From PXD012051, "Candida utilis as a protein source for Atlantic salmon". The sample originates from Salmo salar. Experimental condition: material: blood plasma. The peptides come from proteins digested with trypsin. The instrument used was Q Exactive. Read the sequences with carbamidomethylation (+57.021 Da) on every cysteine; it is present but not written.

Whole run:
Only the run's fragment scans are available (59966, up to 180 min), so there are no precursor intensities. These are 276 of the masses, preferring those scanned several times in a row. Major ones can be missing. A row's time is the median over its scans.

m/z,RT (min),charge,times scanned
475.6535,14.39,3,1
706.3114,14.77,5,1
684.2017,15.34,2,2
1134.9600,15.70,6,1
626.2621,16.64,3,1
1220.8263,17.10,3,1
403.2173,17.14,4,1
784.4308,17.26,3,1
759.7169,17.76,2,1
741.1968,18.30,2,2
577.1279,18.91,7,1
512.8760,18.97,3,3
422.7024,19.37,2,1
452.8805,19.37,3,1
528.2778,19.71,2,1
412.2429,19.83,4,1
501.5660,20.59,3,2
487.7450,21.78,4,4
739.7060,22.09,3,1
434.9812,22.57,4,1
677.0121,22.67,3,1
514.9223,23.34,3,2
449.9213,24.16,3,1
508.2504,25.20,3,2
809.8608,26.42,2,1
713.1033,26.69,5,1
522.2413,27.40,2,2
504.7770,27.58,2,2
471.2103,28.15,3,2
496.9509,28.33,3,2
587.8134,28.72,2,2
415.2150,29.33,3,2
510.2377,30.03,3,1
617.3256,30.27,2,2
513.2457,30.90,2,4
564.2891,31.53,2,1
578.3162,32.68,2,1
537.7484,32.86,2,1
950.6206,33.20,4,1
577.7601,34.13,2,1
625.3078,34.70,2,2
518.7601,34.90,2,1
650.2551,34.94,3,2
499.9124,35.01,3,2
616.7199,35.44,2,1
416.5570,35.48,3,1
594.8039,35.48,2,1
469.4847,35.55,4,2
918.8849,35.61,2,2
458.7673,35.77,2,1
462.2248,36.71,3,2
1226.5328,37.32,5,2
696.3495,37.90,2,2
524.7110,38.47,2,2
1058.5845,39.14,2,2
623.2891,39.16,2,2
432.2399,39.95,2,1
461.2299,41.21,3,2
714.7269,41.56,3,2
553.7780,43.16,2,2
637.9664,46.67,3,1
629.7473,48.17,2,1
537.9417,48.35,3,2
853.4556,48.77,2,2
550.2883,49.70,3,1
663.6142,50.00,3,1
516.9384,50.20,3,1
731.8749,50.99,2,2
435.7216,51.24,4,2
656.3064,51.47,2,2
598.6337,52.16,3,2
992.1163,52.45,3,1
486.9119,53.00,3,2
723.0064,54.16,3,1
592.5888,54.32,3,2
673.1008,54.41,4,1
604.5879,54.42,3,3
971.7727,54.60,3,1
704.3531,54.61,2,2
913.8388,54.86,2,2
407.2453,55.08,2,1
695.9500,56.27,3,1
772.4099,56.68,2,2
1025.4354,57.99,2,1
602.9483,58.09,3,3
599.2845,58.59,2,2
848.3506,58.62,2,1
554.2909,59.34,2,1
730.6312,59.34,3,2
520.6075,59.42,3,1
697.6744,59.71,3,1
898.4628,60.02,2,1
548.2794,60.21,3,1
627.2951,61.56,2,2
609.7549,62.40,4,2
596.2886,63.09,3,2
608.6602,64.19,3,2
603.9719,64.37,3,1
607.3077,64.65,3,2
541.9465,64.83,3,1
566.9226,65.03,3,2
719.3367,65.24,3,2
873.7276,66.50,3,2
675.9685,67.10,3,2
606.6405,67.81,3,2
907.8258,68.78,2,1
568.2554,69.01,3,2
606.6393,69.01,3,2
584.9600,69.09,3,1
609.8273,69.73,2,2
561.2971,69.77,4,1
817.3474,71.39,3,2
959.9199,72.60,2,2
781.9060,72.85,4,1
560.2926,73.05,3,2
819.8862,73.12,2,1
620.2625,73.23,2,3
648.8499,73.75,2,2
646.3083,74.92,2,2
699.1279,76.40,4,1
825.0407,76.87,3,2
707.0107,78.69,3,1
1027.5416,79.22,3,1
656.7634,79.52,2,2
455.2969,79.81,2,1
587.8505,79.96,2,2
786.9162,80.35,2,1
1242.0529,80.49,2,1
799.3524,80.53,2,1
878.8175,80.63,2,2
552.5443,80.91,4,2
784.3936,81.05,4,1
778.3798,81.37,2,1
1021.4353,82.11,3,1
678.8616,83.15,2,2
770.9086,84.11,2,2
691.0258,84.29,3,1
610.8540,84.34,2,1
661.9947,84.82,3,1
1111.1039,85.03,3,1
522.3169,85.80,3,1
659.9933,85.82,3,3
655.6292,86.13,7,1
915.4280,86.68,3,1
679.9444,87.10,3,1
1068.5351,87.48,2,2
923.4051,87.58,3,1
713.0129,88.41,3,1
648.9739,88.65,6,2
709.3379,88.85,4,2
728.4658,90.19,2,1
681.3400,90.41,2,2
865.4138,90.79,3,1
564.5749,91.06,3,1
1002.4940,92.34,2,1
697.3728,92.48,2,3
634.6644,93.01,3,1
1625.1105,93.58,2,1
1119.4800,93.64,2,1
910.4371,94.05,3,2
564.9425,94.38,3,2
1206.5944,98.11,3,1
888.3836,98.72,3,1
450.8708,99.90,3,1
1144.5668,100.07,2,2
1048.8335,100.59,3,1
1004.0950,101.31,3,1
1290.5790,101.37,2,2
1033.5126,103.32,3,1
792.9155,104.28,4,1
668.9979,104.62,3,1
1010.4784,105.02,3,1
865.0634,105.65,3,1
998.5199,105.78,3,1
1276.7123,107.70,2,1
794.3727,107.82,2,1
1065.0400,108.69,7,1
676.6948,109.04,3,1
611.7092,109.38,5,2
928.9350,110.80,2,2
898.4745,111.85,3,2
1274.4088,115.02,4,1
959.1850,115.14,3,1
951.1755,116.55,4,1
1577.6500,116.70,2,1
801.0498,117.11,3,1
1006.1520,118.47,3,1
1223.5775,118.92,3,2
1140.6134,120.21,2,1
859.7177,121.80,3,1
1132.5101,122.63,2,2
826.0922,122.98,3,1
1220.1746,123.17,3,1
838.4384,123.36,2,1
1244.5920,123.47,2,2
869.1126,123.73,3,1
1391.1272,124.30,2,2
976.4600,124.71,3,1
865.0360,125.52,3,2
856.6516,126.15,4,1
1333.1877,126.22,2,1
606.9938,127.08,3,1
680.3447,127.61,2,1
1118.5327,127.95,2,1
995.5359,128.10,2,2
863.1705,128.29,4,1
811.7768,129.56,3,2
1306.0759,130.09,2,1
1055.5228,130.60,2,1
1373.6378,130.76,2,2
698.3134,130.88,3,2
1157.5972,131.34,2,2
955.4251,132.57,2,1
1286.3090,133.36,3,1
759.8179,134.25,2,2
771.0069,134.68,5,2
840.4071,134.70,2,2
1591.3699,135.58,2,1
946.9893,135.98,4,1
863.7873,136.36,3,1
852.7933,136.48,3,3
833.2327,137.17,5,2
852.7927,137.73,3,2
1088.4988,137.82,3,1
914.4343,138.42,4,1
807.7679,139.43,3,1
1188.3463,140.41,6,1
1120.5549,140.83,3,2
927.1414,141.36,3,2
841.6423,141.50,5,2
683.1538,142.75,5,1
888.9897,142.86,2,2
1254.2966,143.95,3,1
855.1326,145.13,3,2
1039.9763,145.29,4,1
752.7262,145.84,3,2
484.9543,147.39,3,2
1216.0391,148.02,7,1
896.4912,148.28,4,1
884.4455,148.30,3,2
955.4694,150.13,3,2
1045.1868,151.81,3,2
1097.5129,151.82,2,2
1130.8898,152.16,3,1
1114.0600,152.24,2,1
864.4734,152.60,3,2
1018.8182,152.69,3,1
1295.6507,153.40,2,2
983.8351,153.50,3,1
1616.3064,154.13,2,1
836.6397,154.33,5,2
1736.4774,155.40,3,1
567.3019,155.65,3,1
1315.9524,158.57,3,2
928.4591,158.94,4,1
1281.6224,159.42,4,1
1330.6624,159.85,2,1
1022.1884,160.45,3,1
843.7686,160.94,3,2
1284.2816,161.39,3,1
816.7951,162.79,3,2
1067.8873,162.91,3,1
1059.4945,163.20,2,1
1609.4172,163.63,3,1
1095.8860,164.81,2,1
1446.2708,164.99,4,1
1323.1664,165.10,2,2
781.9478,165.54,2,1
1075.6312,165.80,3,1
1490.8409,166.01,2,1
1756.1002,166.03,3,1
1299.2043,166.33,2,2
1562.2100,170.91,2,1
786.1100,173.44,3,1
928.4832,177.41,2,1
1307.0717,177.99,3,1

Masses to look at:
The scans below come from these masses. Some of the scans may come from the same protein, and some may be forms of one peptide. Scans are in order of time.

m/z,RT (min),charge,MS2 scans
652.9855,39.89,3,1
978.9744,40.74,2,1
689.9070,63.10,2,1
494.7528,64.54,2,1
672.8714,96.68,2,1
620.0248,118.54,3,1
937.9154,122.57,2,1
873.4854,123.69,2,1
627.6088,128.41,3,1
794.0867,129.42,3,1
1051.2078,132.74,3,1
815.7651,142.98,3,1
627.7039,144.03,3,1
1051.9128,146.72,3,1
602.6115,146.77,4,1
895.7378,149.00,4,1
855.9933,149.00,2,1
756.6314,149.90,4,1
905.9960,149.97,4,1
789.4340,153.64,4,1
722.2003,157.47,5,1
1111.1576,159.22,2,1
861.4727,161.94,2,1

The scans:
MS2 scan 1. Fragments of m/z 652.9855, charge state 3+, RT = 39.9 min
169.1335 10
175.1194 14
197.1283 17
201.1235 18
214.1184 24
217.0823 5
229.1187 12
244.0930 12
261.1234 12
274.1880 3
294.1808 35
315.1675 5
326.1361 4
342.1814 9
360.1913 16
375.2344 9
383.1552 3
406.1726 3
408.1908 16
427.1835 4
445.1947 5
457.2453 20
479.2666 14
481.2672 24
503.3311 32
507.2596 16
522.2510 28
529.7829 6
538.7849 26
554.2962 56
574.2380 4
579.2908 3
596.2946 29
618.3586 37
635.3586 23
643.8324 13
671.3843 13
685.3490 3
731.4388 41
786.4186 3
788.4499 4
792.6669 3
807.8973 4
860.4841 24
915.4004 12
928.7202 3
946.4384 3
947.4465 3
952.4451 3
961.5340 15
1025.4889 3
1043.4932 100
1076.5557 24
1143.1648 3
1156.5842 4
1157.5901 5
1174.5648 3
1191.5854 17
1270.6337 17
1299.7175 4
First choice: VNEGSTVNLPCDRPPSSK (confidence 0.99)
Ion assignments: 214.1184 -> b2; 315.1675 -> a3; 326.1361 -> b3-NH3; 383.1552 -> b4-NH3; 522.2510 -> y9(2+); 671.3843 -> y6; 685.3490 -> y12(2+); 786.4186 -> y7; 807.8973 -> y15(2+); 946.4384 -> y8; 947.4465 -> y8 isotope; 1025.4889 -> y9-H2O; 1043.4932 -> y9; 1156.5842 -> y10; 1157.5901 -> y10 isotope; 1270.6337 -> y11
Another precursor seems to contribute: LDDTEIDKTVR/2 at m/z 652.84, with 175.1194 -> y1; 229.1187 -> b2; 274.1880 -> y2; 375.2344 -> y3; 445.1947 -> b4; 503.3311 -> y4; 574.2380 -> b5; 618.3586 -> y5; 731.4388 -> y6; 860.4841 -> y7; 961.5340 -> y8; 1076.5557 -> y9; 1191.5854 -> y10

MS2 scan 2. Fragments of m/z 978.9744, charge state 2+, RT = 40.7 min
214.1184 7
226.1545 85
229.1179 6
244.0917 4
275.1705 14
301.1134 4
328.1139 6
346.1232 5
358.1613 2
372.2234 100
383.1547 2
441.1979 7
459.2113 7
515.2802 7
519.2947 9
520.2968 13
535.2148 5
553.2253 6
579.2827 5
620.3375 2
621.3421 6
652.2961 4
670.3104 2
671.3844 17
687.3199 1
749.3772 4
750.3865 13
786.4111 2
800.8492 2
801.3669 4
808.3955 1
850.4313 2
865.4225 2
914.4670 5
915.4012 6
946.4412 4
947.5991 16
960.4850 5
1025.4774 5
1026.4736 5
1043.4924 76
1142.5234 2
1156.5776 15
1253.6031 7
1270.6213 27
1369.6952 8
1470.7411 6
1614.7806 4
The same neutral mass as scan 1, at another charge. Shared peaks include scan 1's b2, y6, y7, y8, y9, y10 and y11.
First choice: VNEGSTVNLPCDRPPSSK (confidence 0.99)
Ion assignments: 214.1184 -> b2; 301.1134 -> int. NEG; 383.1547 -> b4-NH3; 515.2802 -> y5; 670.3104 -> b7-NH3; 671.3844 -> y6; 786.4111 -> y7; 801.3669 -> b8; 914.4670 -> b9; 946.4412 -> y8; 1025.4774 -> y9-H2O; 1026.4736 -> y9-NH3; 1043.4924 -> y9; 1156.5776 -> y10; 1253.6031 -> y11-NH3; 1270.6213 -> y11; 1369.6952 -> y12; 1470.7411 -> y13; 1614.7806 -> y15

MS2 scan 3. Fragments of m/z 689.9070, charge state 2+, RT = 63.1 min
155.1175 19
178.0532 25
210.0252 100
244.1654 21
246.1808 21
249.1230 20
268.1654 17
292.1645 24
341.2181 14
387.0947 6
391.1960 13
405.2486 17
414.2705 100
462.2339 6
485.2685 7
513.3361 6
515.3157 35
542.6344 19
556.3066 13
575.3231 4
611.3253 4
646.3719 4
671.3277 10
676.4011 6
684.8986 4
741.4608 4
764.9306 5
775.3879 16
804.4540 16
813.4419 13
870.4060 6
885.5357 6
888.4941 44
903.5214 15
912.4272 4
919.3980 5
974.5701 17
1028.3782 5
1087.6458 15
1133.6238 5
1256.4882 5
First choice: YKLAVQYVPAVK (confidence 0.99)
Ion assignments: 246.1808 -> y2; 268.1654 -> int. VPA; 292.1645 -> b2; 391.1960 -> int. VQY; 405.2486 -> b3; 414.2705 -> y4; 462.2339 -> int. AVQY; 513.3361 -> y5; 676.4011 -> y6; 804.4540 -> y7; 903.5214 -> y8; 974.5701 -> y9; 1087.6458 -> y10; 1133.6238 -> b10

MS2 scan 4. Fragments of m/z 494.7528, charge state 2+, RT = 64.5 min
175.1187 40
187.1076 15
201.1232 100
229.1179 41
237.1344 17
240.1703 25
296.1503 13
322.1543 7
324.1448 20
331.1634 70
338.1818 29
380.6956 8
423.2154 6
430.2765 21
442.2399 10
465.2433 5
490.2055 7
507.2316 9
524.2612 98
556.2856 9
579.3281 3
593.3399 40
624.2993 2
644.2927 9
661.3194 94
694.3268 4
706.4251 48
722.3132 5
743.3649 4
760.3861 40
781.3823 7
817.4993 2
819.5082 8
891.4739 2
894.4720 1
First choice: DLVHWYR (confidence 0.99)
Ion assignments: 175.1187 -> y1; 201.1232 -> a2; 229.1179 -> b2; 237.1344 -> int. VH; 296.1503 -> int. HW-CO; 324.1448 -> int. HW; 331.1634 -> y4(2+); 338.1818 -> y2; 380.6956 -> y5(2+); 423.2154 -> int. VHW; 465.2433 -> b4; 507.2316 -> y3-NH3; 524.2612 -> y3; 644.2927 -> y4-NH3; 661.3194 -> y4; 743.3649 -> y5-NH3; 760.3861 -> y5

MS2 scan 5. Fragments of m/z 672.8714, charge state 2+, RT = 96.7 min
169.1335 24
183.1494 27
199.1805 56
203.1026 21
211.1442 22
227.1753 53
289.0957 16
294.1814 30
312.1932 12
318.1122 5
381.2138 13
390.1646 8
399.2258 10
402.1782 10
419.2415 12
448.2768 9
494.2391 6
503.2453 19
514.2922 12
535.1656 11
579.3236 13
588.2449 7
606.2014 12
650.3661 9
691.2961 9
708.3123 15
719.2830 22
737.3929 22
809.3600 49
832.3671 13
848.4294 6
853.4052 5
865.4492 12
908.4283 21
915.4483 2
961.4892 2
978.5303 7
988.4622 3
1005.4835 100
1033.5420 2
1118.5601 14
First choice: LLLPVTCEFPR (confidence 0.99)
Ion assignments: 183.1494 -> int. LP-CO; 199.1805 -> a2; 211.1442 -> int. LP; 227.1753 -> b2; 419.2415 -> y3; 494.2391 -> y8-H2O(2+); 503.2453 -> y8(2+); 708.3123 -> y5; 809.3600 -> y6; 908.4283 -> y7; 988.4622 -> y8-NH3; 1005.4835 -> y8; 1118.5601 -> y9

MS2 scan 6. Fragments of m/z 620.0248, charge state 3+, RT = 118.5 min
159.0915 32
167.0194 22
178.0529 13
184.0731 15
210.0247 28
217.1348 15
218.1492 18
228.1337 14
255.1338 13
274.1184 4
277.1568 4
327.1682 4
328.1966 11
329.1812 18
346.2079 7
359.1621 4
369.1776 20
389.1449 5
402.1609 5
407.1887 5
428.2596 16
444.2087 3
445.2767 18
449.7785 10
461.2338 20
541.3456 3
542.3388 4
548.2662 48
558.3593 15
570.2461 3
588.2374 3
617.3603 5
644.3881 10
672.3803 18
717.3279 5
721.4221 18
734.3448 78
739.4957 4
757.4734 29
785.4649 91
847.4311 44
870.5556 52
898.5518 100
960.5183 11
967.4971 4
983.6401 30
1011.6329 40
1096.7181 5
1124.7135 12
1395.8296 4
First choice: SALRPFLIILWSDQAK (confidence 0.99)
Ion assignments: 159.0915 -> imm(W); 218.1492 -> y2; 274.1184 -> int. WS; 328.1966 -> y3-H2O; 329.1812 -> y3-NH3; 346.2079 -> y3; 359.1621 -> y6-NH3(2+); 389.1449 -> int. WSD; 402.1609 -> int. SDQA; 428.2596 -> b4; 444.2087 -> y4-NH3; 449.7785 -> b8(2+); 461.2338 -> y4; 548.2662 -> y5; 644.3881 -> a6; 672.3803 -> b6; 734.3448 -> y6; 757.4734 -> a7; 785.4649 -> b7; 847.4311 -> y7; 870.5556 -> a8; 898.5518 -> b8; 960.5183 -> y8; 983.6401 -> a9; 1011.6329 -> b9; 1096.7181 -> a10; 1124.7135 -> b10

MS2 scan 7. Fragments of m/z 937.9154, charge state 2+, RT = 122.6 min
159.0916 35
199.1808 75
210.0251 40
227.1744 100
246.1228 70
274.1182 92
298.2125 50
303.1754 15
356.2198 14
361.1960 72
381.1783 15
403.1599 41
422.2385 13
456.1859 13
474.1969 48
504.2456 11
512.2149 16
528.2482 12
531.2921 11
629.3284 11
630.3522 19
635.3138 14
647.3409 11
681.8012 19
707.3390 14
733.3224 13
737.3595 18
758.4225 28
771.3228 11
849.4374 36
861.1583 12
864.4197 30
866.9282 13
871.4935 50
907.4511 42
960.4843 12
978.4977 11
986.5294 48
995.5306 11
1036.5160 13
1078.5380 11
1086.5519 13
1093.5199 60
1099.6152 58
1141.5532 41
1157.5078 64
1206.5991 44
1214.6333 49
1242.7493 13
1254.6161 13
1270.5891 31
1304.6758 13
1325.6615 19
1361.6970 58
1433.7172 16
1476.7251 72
First choice: SWEAMLGESLNEFSM(+15.99)K (confidence 0.99)
Ion assignments: 159.0916 -> imm(W); 246.1228 -> a2; 274.1182 -> b2; 381.1783 -> y3; 403.1599 -> b3; 456.1859 -> b4-H2O; 474.1969 -> b4; 504.2456 -> int. LNEF; 528.2482 -> y4; 771.3228 -> y6; 907.4511 -> y8-CH4SO; 1157.5078 -> y10; 1206.5991 -> y11-CH4SO; 1270.5891 -> y11

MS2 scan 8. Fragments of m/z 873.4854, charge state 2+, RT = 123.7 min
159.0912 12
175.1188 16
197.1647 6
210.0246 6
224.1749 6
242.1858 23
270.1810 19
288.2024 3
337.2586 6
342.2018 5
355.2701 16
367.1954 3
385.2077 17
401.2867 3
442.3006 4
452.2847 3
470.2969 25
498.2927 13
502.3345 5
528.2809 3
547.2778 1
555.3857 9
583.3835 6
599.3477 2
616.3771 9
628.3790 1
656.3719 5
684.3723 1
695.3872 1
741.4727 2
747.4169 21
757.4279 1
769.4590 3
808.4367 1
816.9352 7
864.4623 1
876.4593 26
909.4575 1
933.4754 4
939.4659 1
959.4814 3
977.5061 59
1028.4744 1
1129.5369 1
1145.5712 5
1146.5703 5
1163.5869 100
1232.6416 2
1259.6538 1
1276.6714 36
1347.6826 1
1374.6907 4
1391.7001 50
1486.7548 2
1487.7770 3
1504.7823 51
First choice: IKLDIWTEMNTLLR (confidence 0.99)
Ion assignments: 159.0912 -> imm(W); 175.1188 -> y1; 224.1749 -> b2-H2O; 242.1858 -> b2; 288.2024 -> y2; 337.2586 -> b3-H2O; 342.2018 -> int. LDI; 355.2701 -> b3; 401.2867 -> y3; 442.3006 -> a4; 452.2847 -> b4-H2O; 470.2969 -> b4; 502.3345 -> y4; 528.2809 -> int. LDIW; 555.3857 -> a5; 583.3835 -> b5; 599.3477 -> y5-NH3; 616.3771 -> y5; 747.4169 -> y6; 769.4590 -> b6; 816.9352 -> y13(2+); 876.4593 -> y7; 977.5061 -> y8; 1145.5712 -> y9-H2O; 1146.5703 -> y9-NH3; 1163.5869 -> y9; 1259.6538 -> y10-NH3; 1276.6714 -> y10; 1391.7001 -> y11; 1504.7823 -> y12

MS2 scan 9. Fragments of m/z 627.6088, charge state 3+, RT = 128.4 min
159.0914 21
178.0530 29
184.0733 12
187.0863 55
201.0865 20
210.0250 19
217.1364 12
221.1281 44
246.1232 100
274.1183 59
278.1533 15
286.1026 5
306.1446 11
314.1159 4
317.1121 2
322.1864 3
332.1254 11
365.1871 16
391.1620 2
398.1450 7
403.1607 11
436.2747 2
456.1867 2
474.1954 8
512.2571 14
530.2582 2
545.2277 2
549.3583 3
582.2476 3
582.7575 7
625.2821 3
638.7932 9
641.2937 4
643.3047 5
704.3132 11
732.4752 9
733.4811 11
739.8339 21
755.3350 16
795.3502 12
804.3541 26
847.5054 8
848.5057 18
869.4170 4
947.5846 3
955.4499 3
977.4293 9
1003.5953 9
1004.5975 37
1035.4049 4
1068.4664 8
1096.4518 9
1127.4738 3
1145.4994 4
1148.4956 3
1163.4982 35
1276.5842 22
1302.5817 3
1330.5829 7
Compared with scan 7, the neutral mass is about 5.99 Da heavier. Shared peaks include scan 7's b2, b3 and b4. Shifted by that mass: that scan's y10 to 1163.4982, y11 to 1276.5842.
First choice: SWEAMLGESLNEFSMK with a sodium ion in place of a proton (+21.982 Da) (unlocalised) (confidence 0.90)
Ion assignments: 159.0914 -> imm(W); 201.0865 -> int. EA; 246.1232 -> a2; 274.1183 -> b2; 278.1533 -> y2; 314.1159 -> int. EAM-H2O; 332.1254 -> int. EAM; 365.1871 -> y3; 391.1620 -> int. NEF; 403.1607 -> b3; 456.1867 -> b4-H2O; 474.1954 -> b4; 512.2571 -> y4; 545.2277 -> y9-NH3(2+); 582.2476 -> y10(2+); 638.7932 -> y11(2+); 641.2937 -> y5; 704.3132 -> y12(2+); 739.8339 -> y13(2+); 755.3350 -> y6; 795.3502 -> y14-H2O(2+); 804.3541 -> y14(2+); 955.4499 -> y8; 1145.4994 -> y10-H2O; 1163.4982 -> y10; 1276.5842 -> y11

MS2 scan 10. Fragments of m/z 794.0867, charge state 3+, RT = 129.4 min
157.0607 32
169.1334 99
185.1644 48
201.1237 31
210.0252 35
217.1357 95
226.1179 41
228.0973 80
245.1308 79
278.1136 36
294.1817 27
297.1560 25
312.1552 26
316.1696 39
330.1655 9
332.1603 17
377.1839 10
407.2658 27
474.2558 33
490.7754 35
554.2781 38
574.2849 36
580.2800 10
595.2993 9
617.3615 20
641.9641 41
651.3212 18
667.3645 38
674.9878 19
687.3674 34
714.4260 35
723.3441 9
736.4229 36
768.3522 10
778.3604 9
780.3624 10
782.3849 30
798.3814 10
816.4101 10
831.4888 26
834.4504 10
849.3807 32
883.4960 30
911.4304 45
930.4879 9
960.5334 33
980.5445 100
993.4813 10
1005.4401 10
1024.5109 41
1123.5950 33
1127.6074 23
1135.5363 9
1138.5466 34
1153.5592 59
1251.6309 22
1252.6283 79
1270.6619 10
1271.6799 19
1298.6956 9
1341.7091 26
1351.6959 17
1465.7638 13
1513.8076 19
First choice: SSALELAGHSQGLFPFSLELFK selected as M+2 (confidence 0.90)
Ion assignments: 157.0607 -> b2-H2O; 228.0973 -> b3-H2O; 294.1817 -> y2; 312.1552 -> int. SLE-H2O; 330.1655 -> int. SLE; 332.1603 -> int. PFS; 407.2658 -> y3; 490.7754 -> y8(2+); 574.2849 -> int. PFSLE; 687.3674 -> int. PFSLEL; 736.4229 -> y6; 883.4960 -> y7; 980.5445 -> y8; 1127.6074 -> y9; 1138.5466 -> b12; 1251.6309 -> b13; 1252.6283 -> b13 isotope

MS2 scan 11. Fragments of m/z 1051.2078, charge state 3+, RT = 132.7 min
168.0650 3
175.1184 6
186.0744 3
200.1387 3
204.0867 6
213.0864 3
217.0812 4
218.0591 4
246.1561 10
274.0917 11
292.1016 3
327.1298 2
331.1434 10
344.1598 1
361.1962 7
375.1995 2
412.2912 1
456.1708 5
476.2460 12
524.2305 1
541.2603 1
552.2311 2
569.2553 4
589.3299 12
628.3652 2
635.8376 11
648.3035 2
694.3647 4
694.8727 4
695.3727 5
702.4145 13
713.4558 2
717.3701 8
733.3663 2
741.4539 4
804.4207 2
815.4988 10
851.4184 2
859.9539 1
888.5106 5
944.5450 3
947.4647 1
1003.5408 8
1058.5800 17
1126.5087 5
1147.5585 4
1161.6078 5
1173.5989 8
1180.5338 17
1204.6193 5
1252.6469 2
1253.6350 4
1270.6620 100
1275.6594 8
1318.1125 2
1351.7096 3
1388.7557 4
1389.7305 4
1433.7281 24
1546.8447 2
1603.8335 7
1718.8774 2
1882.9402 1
First choice: KIGLSELFDSANLCGLYPDNELLLTEAR (confidence 0.99)
Ion assignments: 175.1184 -> y1; 213.0864 -> int. PD; 217.0812 -> int. SE; 218.0591 -> int. CG; 246.1561 -> y2; 327.1298 -> int. PDN; 331.1434 -> int. LCG; 375.1995 -> y3; 412.2912 -> b4; 456.1708 -> int. PDNE; 476.2460 -> y4; 569.2553 -> int. PDNEL; 589.3299 -> y5; 628.3652 -> b6; 635.8376 -> y11(2+); 694.8727 -> b13(2+); 695.3727 -> b13(2+) isotope; 702.4145 -> y6; 713.4558 -> a7; 717.3701 -> y12(2+); 741.4539 -> b7; 815.4988 -> y7; 851.4184 -> b16-NH3(2+); 859.9539 -> b16(2+); 888.5106 -> b8; 944.5450 -> y8; 1003.5408 -> b9; 1058.5800 -> y9; 1161.6078 -> b11; 1173.5989 -> y10; 1252.6469 -> y11-H2O; 1253.6350 -> y11-NH3; 1270.6620 -> y11; 1275.6594 -> b12; 1388.7557 -> b13; 1433.7281 -> y12; 1603.8335 -> y14; 1718.8774 -> b16

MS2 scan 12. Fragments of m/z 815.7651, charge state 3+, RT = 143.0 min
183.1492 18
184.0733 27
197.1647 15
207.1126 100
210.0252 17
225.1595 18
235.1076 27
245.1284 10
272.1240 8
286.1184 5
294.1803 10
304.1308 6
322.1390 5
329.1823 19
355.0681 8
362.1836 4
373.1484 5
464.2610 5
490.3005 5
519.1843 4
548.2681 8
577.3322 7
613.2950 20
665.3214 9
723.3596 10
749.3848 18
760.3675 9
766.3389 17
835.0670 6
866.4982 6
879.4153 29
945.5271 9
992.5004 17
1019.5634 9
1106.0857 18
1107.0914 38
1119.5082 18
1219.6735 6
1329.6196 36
First choice: SFSSFSALRPFLIILW(+31.99)SDQAK (confidence 0.40)
Ion assignments: 207.1126 -> a2; 235.1076 -> b2; 245.1284 -> int. PF; 304.1308 -> b3-H2O; 322.1390 -> b3; 329.1823 -> y3-NH3; 548.2681 -> y5; 766.3389 -> y6; 866.4982 -> y14(2+); 879.4153 -> y7; 945.5271 -> y16(2+); 992.5004 -> y8; 1106.0857 -> y19(2+)

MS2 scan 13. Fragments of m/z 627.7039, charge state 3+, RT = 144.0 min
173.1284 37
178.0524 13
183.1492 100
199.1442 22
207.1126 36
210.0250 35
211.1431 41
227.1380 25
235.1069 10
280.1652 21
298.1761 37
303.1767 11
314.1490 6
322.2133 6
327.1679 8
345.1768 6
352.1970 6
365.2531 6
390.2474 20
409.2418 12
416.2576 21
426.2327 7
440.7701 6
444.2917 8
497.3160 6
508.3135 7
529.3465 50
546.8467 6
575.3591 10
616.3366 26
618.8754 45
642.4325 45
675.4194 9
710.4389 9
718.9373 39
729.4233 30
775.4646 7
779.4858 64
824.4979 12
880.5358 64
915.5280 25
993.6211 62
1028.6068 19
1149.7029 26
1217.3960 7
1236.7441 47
First choice: FSPISISGVLTHLLLGAR (confidence 0.99)
Ion assignments: 183.1492 -> int. PI-CO; 207.1126 -> a2; 211.1431 -> int. PI; 235.1069 -> b2; 280.1652 -> int. SPI-H2O; 298.1761 -> int. SPI; 303.1767 -> y3; 314.1490 -> b3-H2O; 345.1768 -> int. SISG; 352.1970 -> int. LTH; 390.2474 -> y7(2+); 416.2576 -> y4; 440.7701 -> y8(2+); 497.3160 -> y9(2+); 529.3465 -> y5; 546.8467 -> y10(2+); 575.3591 -> y11(2+); 618.8754 -> y12(2+); 642.4325 -> y6; 675.4194 -> y13(2+); 718.9373 -> y14(2+); 775.4646 -> y15(2+); 779.4858 -> y7; 880.5358 -> y8; 993.6211 -> y9; 1149.7029 -> y11; 1236.7441 -> y12

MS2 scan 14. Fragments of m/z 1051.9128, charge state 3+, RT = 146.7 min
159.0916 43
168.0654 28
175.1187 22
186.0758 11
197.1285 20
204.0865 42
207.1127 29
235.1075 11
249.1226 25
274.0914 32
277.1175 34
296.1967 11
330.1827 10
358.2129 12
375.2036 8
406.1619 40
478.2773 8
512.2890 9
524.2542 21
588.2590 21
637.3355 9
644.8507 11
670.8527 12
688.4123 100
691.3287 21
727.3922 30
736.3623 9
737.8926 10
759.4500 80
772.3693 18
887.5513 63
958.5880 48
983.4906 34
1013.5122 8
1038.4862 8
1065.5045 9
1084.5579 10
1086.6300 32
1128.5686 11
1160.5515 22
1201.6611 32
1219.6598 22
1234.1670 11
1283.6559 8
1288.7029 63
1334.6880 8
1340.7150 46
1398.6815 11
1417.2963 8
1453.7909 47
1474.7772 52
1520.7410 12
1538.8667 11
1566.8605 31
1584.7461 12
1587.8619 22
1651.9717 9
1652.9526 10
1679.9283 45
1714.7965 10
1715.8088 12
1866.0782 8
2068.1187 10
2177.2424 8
First choice: SFSSFSALRPFLIILWSDQAKAPLFVGR (confidence 0.99)
Ion assignments: 159.0916 -> imm(W); 175.1187 -> y1; 207.1127 -> a2; 235.1075 -> b2; 358.2129 -> int. PFL; 478.2773 -> y4; 644.8507 -> y12(2+); 670.8527 -> b12(2+); 688.4123 -> y6; 727.3922 -> b13(2+); 737.8926 -> y13(2+); 759.4500 -> y7; 887.5513 -> y8; 958.5880 -> y9; 983.4906 -> b9; 1086.6300 -> y10; 1201.6611 -> y11; 1288.7029 -> y12; 1340.7150 -> b12; 1453.7909 -> b13; 1474.7772 -> y13; 1538.8667 -> a14; 1566.8605 -> b14; 1587.8619 -> y14; 1679.9283 -> b15; 2068.1187 -> b18

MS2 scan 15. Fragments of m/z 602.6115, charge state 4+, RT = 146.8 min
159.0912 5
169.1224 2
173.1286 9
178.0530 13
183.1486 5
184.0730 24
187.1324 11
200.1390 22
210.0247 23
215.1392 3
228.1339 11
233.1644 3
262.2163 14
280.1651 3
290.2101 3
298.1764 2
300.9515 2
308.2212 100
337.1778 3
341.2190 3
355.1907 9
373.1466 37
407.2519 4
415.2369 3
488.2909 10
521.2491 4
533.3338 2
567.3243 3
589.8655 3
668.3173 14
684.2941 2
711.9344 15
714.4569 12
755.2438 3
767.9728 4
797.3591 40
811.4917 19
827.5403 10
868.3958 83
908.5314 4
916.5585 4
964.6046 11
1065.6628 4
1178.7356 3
First choice: NLLFSPISISGVLTHLLLGARGK selected as M+1 (confidence 0.99)
Ion assignments: 200.1390 -> a2; 228.1339 -> b2; 280.1651 -> int. SPI-H2O; 298.1764 -> int. SPI; 341.2190 -> b3; 488.2909 -> b4; 533.3338 -> y10(2+); 589.8655 -> y11(2+); 714.4569 -> y7; 767.9728 -> y15(2+); 811.4917 -> y16(2+); 827.5403 -> y8; 916.5585 -> y18(2+); 964.6046 -> y9; 1065.6628 -> y10; 1178.7356 -> y11

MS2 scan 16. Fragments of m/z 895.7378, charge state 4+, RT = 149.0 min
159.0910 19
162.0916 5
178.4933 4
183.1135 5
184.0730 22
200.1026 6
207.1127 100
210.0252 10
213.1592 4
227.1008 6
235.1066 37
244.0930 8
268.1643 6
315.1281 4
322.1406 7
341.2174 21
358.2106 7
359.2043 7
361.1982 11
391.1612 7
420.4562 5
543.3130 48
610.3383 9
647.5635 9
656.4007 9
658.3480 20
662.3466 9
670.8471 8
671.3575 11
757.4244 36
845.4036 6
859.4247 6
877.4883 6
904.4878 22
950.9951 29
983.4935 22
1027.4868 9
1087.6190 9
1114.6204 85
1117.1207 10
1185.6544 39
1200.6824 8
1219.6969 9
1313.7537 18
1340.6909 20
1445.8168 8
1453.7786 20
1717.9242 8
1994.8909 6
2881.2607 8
Against scan 14, the neutral mass is about 426.21 Da heavier. The peaks in common include that scan's b2, b9, b12, b12(2+) and b13. Shifted by that mass, divided by the ion's charge: scan 14's y4 to 904.4878 (y8 here), y6 to 1114.6204 (y10 here), y7 to 1185.6544 (y11 here), y8 to 1313.7537 (y12 here), y13(2+) to 950.9951 (y17(2+) here).
First choice: SFSSFSALRPFLIILWSDQAKAPLFVGRVTEP (confidence 0.90)
Ion assignments: 159.0910 -> imm(W); 200.1026 -> int. QA; 207.1127 -> a2; 227.1008 -> y2-H2O; 235.1066 -> b2; 244.0930 -> int. DQ; 315.1281 -> int. DQA; 322.1406 -> b3; 358.2106 -> int. PFL; 391.1612 -> b4-H2O; 658.3480 -> y6; 662.3466 -> b12-NH3(2+); 670.8471 -> b12(2+); 757.4244 -> y7; 904.4878 -> y8; 950.9951 -> y17(2+); 983.4935 -> b9; 1114.6204 -> y10; 1185.6544 -> y11; 1313.7537 -> y12; 1340.6909 -> b12; 1453.7786 -> b13

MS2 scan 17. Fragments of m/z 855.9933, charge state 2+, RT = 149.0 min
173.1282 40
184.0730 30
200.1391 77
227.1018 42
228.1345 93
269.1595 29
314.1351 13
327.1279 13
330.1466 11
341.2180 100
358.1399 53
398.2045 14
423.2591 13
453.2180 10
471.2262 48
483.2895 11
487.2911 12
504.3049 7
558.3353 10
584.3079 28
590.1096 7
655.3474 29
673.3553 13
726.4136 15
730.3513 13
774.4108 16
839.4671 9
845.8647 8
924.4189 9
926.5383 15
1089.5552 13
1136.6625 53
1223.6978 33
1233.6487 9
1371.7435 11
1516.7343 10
First choice: NLLFSPISISGVLTHL (confidence 0.99)
Ion assignments: 200.1391 -> a2; 228.1345 -> b2; 269.1595 -> y2; 341.2180 -> b3; 483.2895 -> y4; 655.3474 -> b6-NH3; 726.4136 -> y7; 926.5383 -> y9; 1136.6625 -> y11; 1223.6978 -> y12

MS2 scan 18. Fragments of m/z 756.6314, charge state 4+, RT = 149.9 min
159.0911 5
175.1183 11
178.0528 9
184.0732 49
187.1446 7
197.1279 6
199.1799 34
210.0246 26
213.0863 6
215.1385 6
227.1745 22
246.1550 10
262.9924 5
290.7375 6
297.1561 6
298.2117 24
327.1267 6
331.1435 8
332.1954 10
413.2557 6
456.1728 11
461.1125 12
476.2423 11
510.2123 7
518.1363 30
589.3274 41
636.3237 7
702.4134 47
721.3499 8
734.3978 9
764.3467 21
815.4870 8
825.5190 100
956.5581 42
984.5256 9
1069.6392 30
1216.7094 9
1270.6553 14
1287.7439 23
Relative to scan 11, this peptide measures about 128.11 Da lighter. The peaks in common include scan 11's y1, y2, y4, y5, y6, y7 and y11.
First choice: IGLSELFDSANLCGLYPDNELLLTEAR (confidence 0.90)
Ion assignments: 175.1183 -> y1; 246.1550 -> y2; 327.1267 -> int. PDN; 331.1435 -> int. LCG; 456.1728 -> int. PDNE; 476.2423 -> y4; 589.3274 -> y5; 702.4134 -> y6; 815.4870 -> y7; 1270.6553 -> y11

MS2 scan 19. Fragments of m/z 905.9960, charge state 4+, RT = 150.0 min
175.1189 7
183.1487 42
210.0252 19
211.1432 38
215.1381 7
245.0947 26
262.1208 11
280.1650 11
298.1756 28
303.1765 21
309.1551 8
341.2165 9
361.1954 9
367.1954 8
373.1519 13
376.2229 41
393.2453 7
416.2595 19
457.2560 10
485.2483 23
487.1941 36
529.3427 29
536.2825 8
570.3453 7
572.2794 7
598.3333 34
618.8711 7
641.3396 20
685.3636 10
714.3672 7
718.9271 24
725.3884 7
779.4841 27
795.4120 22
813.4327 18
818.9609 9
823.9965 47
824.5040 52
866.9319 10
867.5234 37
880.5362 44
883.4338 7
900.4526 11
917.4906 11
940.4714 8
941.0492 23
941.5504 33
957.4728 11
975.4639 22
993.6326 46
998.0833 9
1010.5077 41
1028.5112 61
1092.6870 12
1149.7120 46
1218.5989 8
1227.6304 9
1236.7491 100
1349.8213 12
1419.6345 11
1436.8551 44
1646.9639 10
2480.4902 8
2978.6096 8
Compared with scan 13, this peptide measures about 1739.87 Da heavier. Recurring here: that scan's y4, y5, y7, y8, y11, y12, y12(2+) and y14(2+).
First choice: LYAHLSQSQPM(+15.99)QNLLFSPISISGVLTHLLLGAR (confidence 0.95)
Ion assignments: 175.1189 -> y1; 183.1487 -> int. PI-CO; 211.1432 -> int. PI; 215.1381 -> int. LT; 245.0947 -> int. PM(+15.99); 280.1650 -> int. SPI-H2O; 298.1756 -> int. SPI; 303.1765 -> y3; 341.2165 -> int. NLL; 373.1519 -> int. QPM(+15.99); 416.2595 -> y4; 457.2560 -> a4; 485.2483 -> b4; 487.1941 -> int. PM(+15.99)QN; 529.3427 -> y5; 598.3333 -> b5; 618.8711 -> y12(2+); 685.3636 -> b6; 718.9271 -> y14(2+); 779.4841 -> y7; 795.4120 -> b7-H2O; 813.4327 -> b7; 823.9965 -> y16(2+); 824.5040 -> y16(2+) isotope; 867.5234 -> y17(2+); 880.5362 -> y8; 883.4338 -> b8-NH3; 900.4526 -> b8; 941.0492 -> y18(2+); 941.5504 -> y18(2+) isotope; 1010.5077 -> b9-H2O; 1028.5112 -> b9; 1092.6870 -> y10; 1149.7120 -> y11; 1227.6304 -> b22-H2O(2+); 1236.7491 -> y12; 1349.8213 -> y13; 1436.8551 -> y14

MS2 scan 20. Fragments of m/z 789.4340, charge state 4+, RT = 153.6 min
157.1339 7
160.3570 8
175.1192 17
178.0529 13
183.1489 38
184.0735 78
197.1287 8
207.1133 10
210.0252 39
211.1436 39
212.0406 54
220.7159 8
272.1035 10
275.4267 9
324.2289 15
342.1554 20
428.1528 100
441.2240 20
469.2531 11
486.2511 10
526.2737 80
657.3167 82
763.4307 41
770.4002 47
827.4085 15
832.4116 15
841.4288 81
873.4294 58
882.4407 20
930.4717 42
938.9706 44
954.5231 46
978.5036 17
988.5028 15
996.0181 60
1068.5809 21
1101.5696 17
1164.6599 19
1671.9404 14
First choice: FGHVSEAVTIQVGHAETLLPLLALMGFFR selected as M+1 (confidence 0.90)
Ion assignments: 175.1192 -> y1; 183.1489 -> int. LP-CO; 211.1436 -> int. LP; 324.2289 -> int. LLP; 342.1554 -> b3; 441.2240 -> b4; 469.2531 -> y3; 526.2737 -> y4; 657.3167 -> y5; 770.4002 -> y6; 827.4085 -> b8; 841.4288 -> y7; 873.4294 -> b17-H2O(2+); 882.4407 -> b17(2+); 930.4717 -> b18-NH3(2+); 938.9706 -> b18(2+); 954.5231 -> y8; 1164.6599 -> y10

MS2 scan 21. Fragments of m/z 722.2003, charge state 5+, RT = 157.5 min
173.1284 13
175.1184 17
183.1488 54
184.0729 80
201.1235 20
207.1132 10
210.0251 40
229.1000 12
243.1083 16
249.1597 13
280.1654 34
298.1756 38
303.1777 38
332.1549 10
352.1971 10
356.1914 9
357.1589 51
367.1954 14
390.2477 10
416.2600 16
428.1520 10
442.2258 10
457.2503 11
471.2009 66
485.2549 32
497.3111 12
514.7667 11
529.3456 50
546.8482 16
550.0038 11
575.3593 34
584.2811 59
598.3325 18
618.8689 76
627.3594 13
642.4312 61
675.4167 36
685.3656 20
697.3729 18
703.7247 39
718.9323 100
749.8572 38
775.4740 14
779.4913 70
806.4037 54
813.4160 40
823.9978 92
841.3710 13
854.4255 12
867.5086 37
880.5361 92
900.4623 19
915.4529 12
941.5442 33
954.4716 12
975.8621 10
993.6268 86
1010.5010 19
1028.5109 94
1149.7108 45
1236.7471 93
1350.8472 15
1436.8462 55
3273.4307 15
First choice: LYAHLSQSQPMQNLLFSPISISGVLTHLLLGAR selected as M+2 (confidence 0.99)
Ion assignments: 173.1284 -> int. LS-CO; 175.1184 -> y1; 201.1235 -> int. LS; 229.1000 -> int. PM; 243.1083 -> int. QN; 249.1597 -> a2; 280.1654 -> int. SPI-H2O; 298.1756 -> int. SPI; 303.1777 -> y3; 352.1971 -> int. LTH; 356.1914 -> int. QNL; 357.1589 -> int. QPM; 390.2477 -> y7(2+); 416.2600 -> y4; 442.2258 -> b8-NH3(2+); 471.2009 -> int. PMQN; 485.2549 -> b4; 497.3111 -> y9(2+); 514.7667 -> b9(2+); 529.3456 -> y5; 546.8482 -> y10(2+); 575.3593 -> y11(2+); 598.3325 -> b5; 618.8689 -> y12(2+); 642.4312 -> y6; 675.4167 -> y13(2+); 685.3656 -> b6; 697.3729 -> int. PMQNLL; 718.9323 -> y14(2+); 749.8572 -> b13(2+); 775.4740 -> y15(2+); 779.4913 -> y7; 806.4037 -> b14(2+); 813.4160 -> b7; 823.9978 -> y16(2+); 854.4255 -> b15-NH3(2+); 867.5086 -> y17(2+); 880.5361 -> y8; 900.4623 -> b8; 993.6268 -> y9; 1010.5010 -> b9-H2O; 1028.5109 -> b9; 1149.7108 -> y11; 1236.7471 -> y12; 1436.8462 -> y14

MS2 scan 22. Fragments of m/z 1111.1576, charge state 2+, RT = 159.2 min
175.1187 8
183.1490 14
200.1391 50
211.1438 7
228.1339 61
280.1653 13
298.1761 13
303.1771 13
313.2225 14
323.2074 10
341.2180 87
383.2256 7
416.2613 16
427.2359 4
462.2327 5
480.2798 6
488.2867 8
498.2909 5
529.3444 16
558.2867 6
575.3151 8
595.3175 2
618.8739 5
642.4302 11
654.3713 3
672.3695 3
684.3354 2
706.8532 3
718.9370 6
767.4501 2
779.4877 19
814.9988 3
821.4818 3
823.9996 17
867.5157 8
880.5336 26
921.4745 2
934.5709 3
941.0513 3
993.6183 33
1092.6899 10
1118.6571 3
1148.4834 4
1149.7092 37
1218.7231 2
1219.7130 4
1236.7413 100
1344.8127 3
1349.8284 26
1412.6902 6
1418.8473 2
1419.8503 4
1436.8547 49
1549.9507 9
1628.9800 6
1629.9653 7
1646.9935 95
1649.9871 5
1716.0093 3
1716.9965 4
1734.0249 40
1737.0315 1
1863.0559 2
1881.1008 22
Relative to scan 13, the neutral mass is about 340.21 Da heavier. Shared peaks include that scan's y6, y7, y8, y9, y11, y12, y12(2+) and y14(2+). Shifted by that mass: that scan's b2 to 575.3151 (b5 here).
First choice: NLLFSPISISGVLTHLLLGAR (confidence 0.99)
Ion assignments: 175.1187 -> y1; 183.1490 -> int. PI-CO; 200.1391 -> a2; 211.1438 -> int. PI; 228.1339 -> b2; 280.1653 -> int. SPI-H2O; 298.1761 -> int. SPI; 303.1771 -> y3; 313.2225 -> a3; 323.2074 -> b3-H2O; 341.2180 -> b3; 416.2613 -> y4; 488.2867 -> b4; 498.2909 -> int. PISIS; 529.3444 -> y5; 558.2867 -> b5-NH3; 575.3151 -> b5; 618.8739 -> y12(2+); 642.4302 -> y6; 672.3695 -> b6; 718.9370 -> y14(2+); 767.4501 -> b7-H2O; 779.4877 -> y7; 814.9988 -> y16-H2O(2+); 823.9996 -> y16(2+); 867.5157 -> y17(2+); 880.5336 -> y8; 941.0513 -> y18(2+); 993.6183 -> y9; 1092.6899 -> y10; 1149.7092 -> y11; 1218.7231 -> y12-H2O; 1219.7130 -> y12-NH3; 1236.7413 -> y12; 1349.8284 -> y13; 1418.8473 -> y14-H2O; 1436.8547 -> y14; 1549.9507 -> y15; 1628.9800 -> y16-H2O; 1629.9653 -> y16-NH3; 1646.9935 -> y16; 1716.0093 -> y17-H2O; 1716.9965 -> y17-NH3; 1734.0249 -> y17; 1881.1008 -> y18

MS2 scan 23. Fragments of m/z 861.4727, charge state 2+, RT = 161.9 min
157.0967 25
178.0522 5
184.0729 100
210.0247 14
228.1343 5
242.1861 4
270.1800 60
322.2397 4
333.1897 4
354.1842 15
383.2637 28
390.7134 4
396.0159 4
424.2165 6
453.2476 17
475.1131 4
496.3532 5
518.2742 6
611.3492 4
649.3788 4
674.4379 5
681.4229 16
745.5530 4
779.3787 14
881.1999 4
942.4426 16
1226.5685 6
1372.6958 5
First choice: (+43.01)-LLLLNAVYFNGQWK (confidence 0.90)
Ion assignments: 157.0967 -> b1; 228.1343 -> int. LN; 242.1861 -> a2; 270.1800 -> b2; 333.1897 -> y2; 383.2637 -> b3; 496.3532 -> b4; 518.2742 -> y4; 681.4229 -> b6; 779.3787 -> y6; 942.4426 -> y7

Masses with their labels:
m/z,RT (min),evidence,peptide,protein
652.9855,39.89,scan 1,VNEGSTVNLPCDRPPSSK,Plasma protease C1 inhibitor isoform X1 (A0ABM3F5N5)
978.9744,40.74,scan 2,VNEGSTVNLPCDRPPSSK,Plasma protease C1 inhibitor isoform X1 (A0ABM3F5N5)
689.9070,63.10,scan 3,YKLAVQYVPAVK,Plasma protease C1 inhibitor isoform X1 (A0ABM3F5N5)
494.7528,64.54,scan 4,DLVHWYR,Plasma protease C1 inhibitor isoform X1 (A0ABM3F5N5)
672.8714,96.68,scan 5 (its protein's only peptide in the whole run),LLLPVTCEFPR,oit3 (rests on one peptide)
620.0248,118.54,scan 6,SALRPFLIILWSDQAK,Plasma protease C1 inhibitor isoform X1 (A0ABM3F5N5)
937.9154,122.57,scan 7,SWEAMLGESLNEFSM(+15.99)K,Plasma protease C1 inhibitor isoform X1 (A0ABM3F5N5)
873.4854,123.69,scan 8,IKLDIWTEMNTLLR,Plasma protease C1 inhibitor isoform X1 (A0ABM3F5N5)
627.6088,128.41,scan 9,SWEAMLGESLNEFSMK with a sodium ion in place of a proton (+21.982 Da); the site is not settled,Plasma protease C1 inhibitor isoform X1 (A0ABM3F5N5)
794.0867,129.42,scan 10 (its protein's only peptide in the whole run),SSALELAGHSQGLFPFSLELFK selected as M+2,oit3 (rests on one peptide)
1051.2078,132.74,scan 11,KIGLSELFDSANLCGLYPDNELLLTEAR,Plasma protease C1 inhibitor isoform X1 (A0ABM3F5N5)
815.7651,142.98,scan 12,SFSSFSALRPFLIILW(+31.99)SDQAK (only a guess),"Plasma protease C1 inhibitor isoform X1 (A0ABM3F5N5), if the peptide is right"
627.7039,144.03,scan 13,FSPISISGVLTHLLLGAR,Plasma protease C1 inhibitor isoform X1 (A0ABM3F5N5)
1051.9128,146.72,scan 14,SFSSFSALRPFLIILWSDQAKAPLFVGR,Plasma protease C1 inhibitor isoform X1 (A0ABM3F5N5)
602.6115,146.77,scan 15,NLLFSPISISGVLTHLLLGARGK selected as M+1,Plasma protease C1 inhibitor isoform X1 (A0ABM3F5N5)
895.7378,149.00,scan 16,SFSSFSALRPFLIILWSDQAKAPLFVGRVTEP,Plasma protease C1 inhibitor isoform X1 (A0ABM3F5N5)
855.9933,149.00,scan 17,NLLFSPISISGVLTHL,Plasma protease C1 inhibitor isoform X1 (A0ABM3F5N5)
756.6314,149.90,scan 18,IGLSELFDSANLCGLYPDNELLLTEAR,Plasma protease C1 inhibitor isoform X1 (A0ABM3F5N5)
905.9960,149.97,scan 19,LYAHLSQSQPM(+15.99)QNLLFSPISISGVLTHLLLGAR,Plasma protease C1 inhibitor isoform X1 (A0ABM3F5N5)
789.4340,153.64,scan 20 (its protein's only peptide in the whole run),FGHVSEAVTIQVGHAETLLPLLALMGFFR selected as M+1,Multiple inositol polyphosphate phosphatase 1 (A0A1S3NE73) (rests on one peptide)
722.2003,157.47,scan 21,LYAHLSQSQPMQNLLFSPISISGVLTHLLLGAR selected as M+2,Plasma protease C1 inhibitor isoform X1 (A0ABM3F5N5)
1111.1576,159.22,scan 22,NLLFSPISISGVLTHLLLGAR,Plasma protease C1 inhibitor isoform X1 (A0ABM3F5N5)
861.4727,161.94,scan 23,(+43.01)-LLLLNAVYFNGQWK,Plasma protease C1 inhibitor isoform X1 (A0ABM3F5N5)

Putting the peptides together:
- Scans 1, 2, 3, 4, 6, 7, 8, 9, 11, 13, 14, 15, 16, 17, 18, 19, 21, 22 and 23: 16 peptides of Plasma protease C1 inhibitor isoform X1 (LOC106609962, A0ABM3F5N5). These scans cover residues 122-146, 248-298, 400-413, 443-454, 515-556 and 581-612 of its 612 residues. Scan 12 may belong here too.
- Scans 5 and 10: 2 peptides of Oncoprotein-induced transcript 3 protein (oit3, A0ABM3DHJ1). These scans cover residues 355-365 and 379-400 of its 549 residues.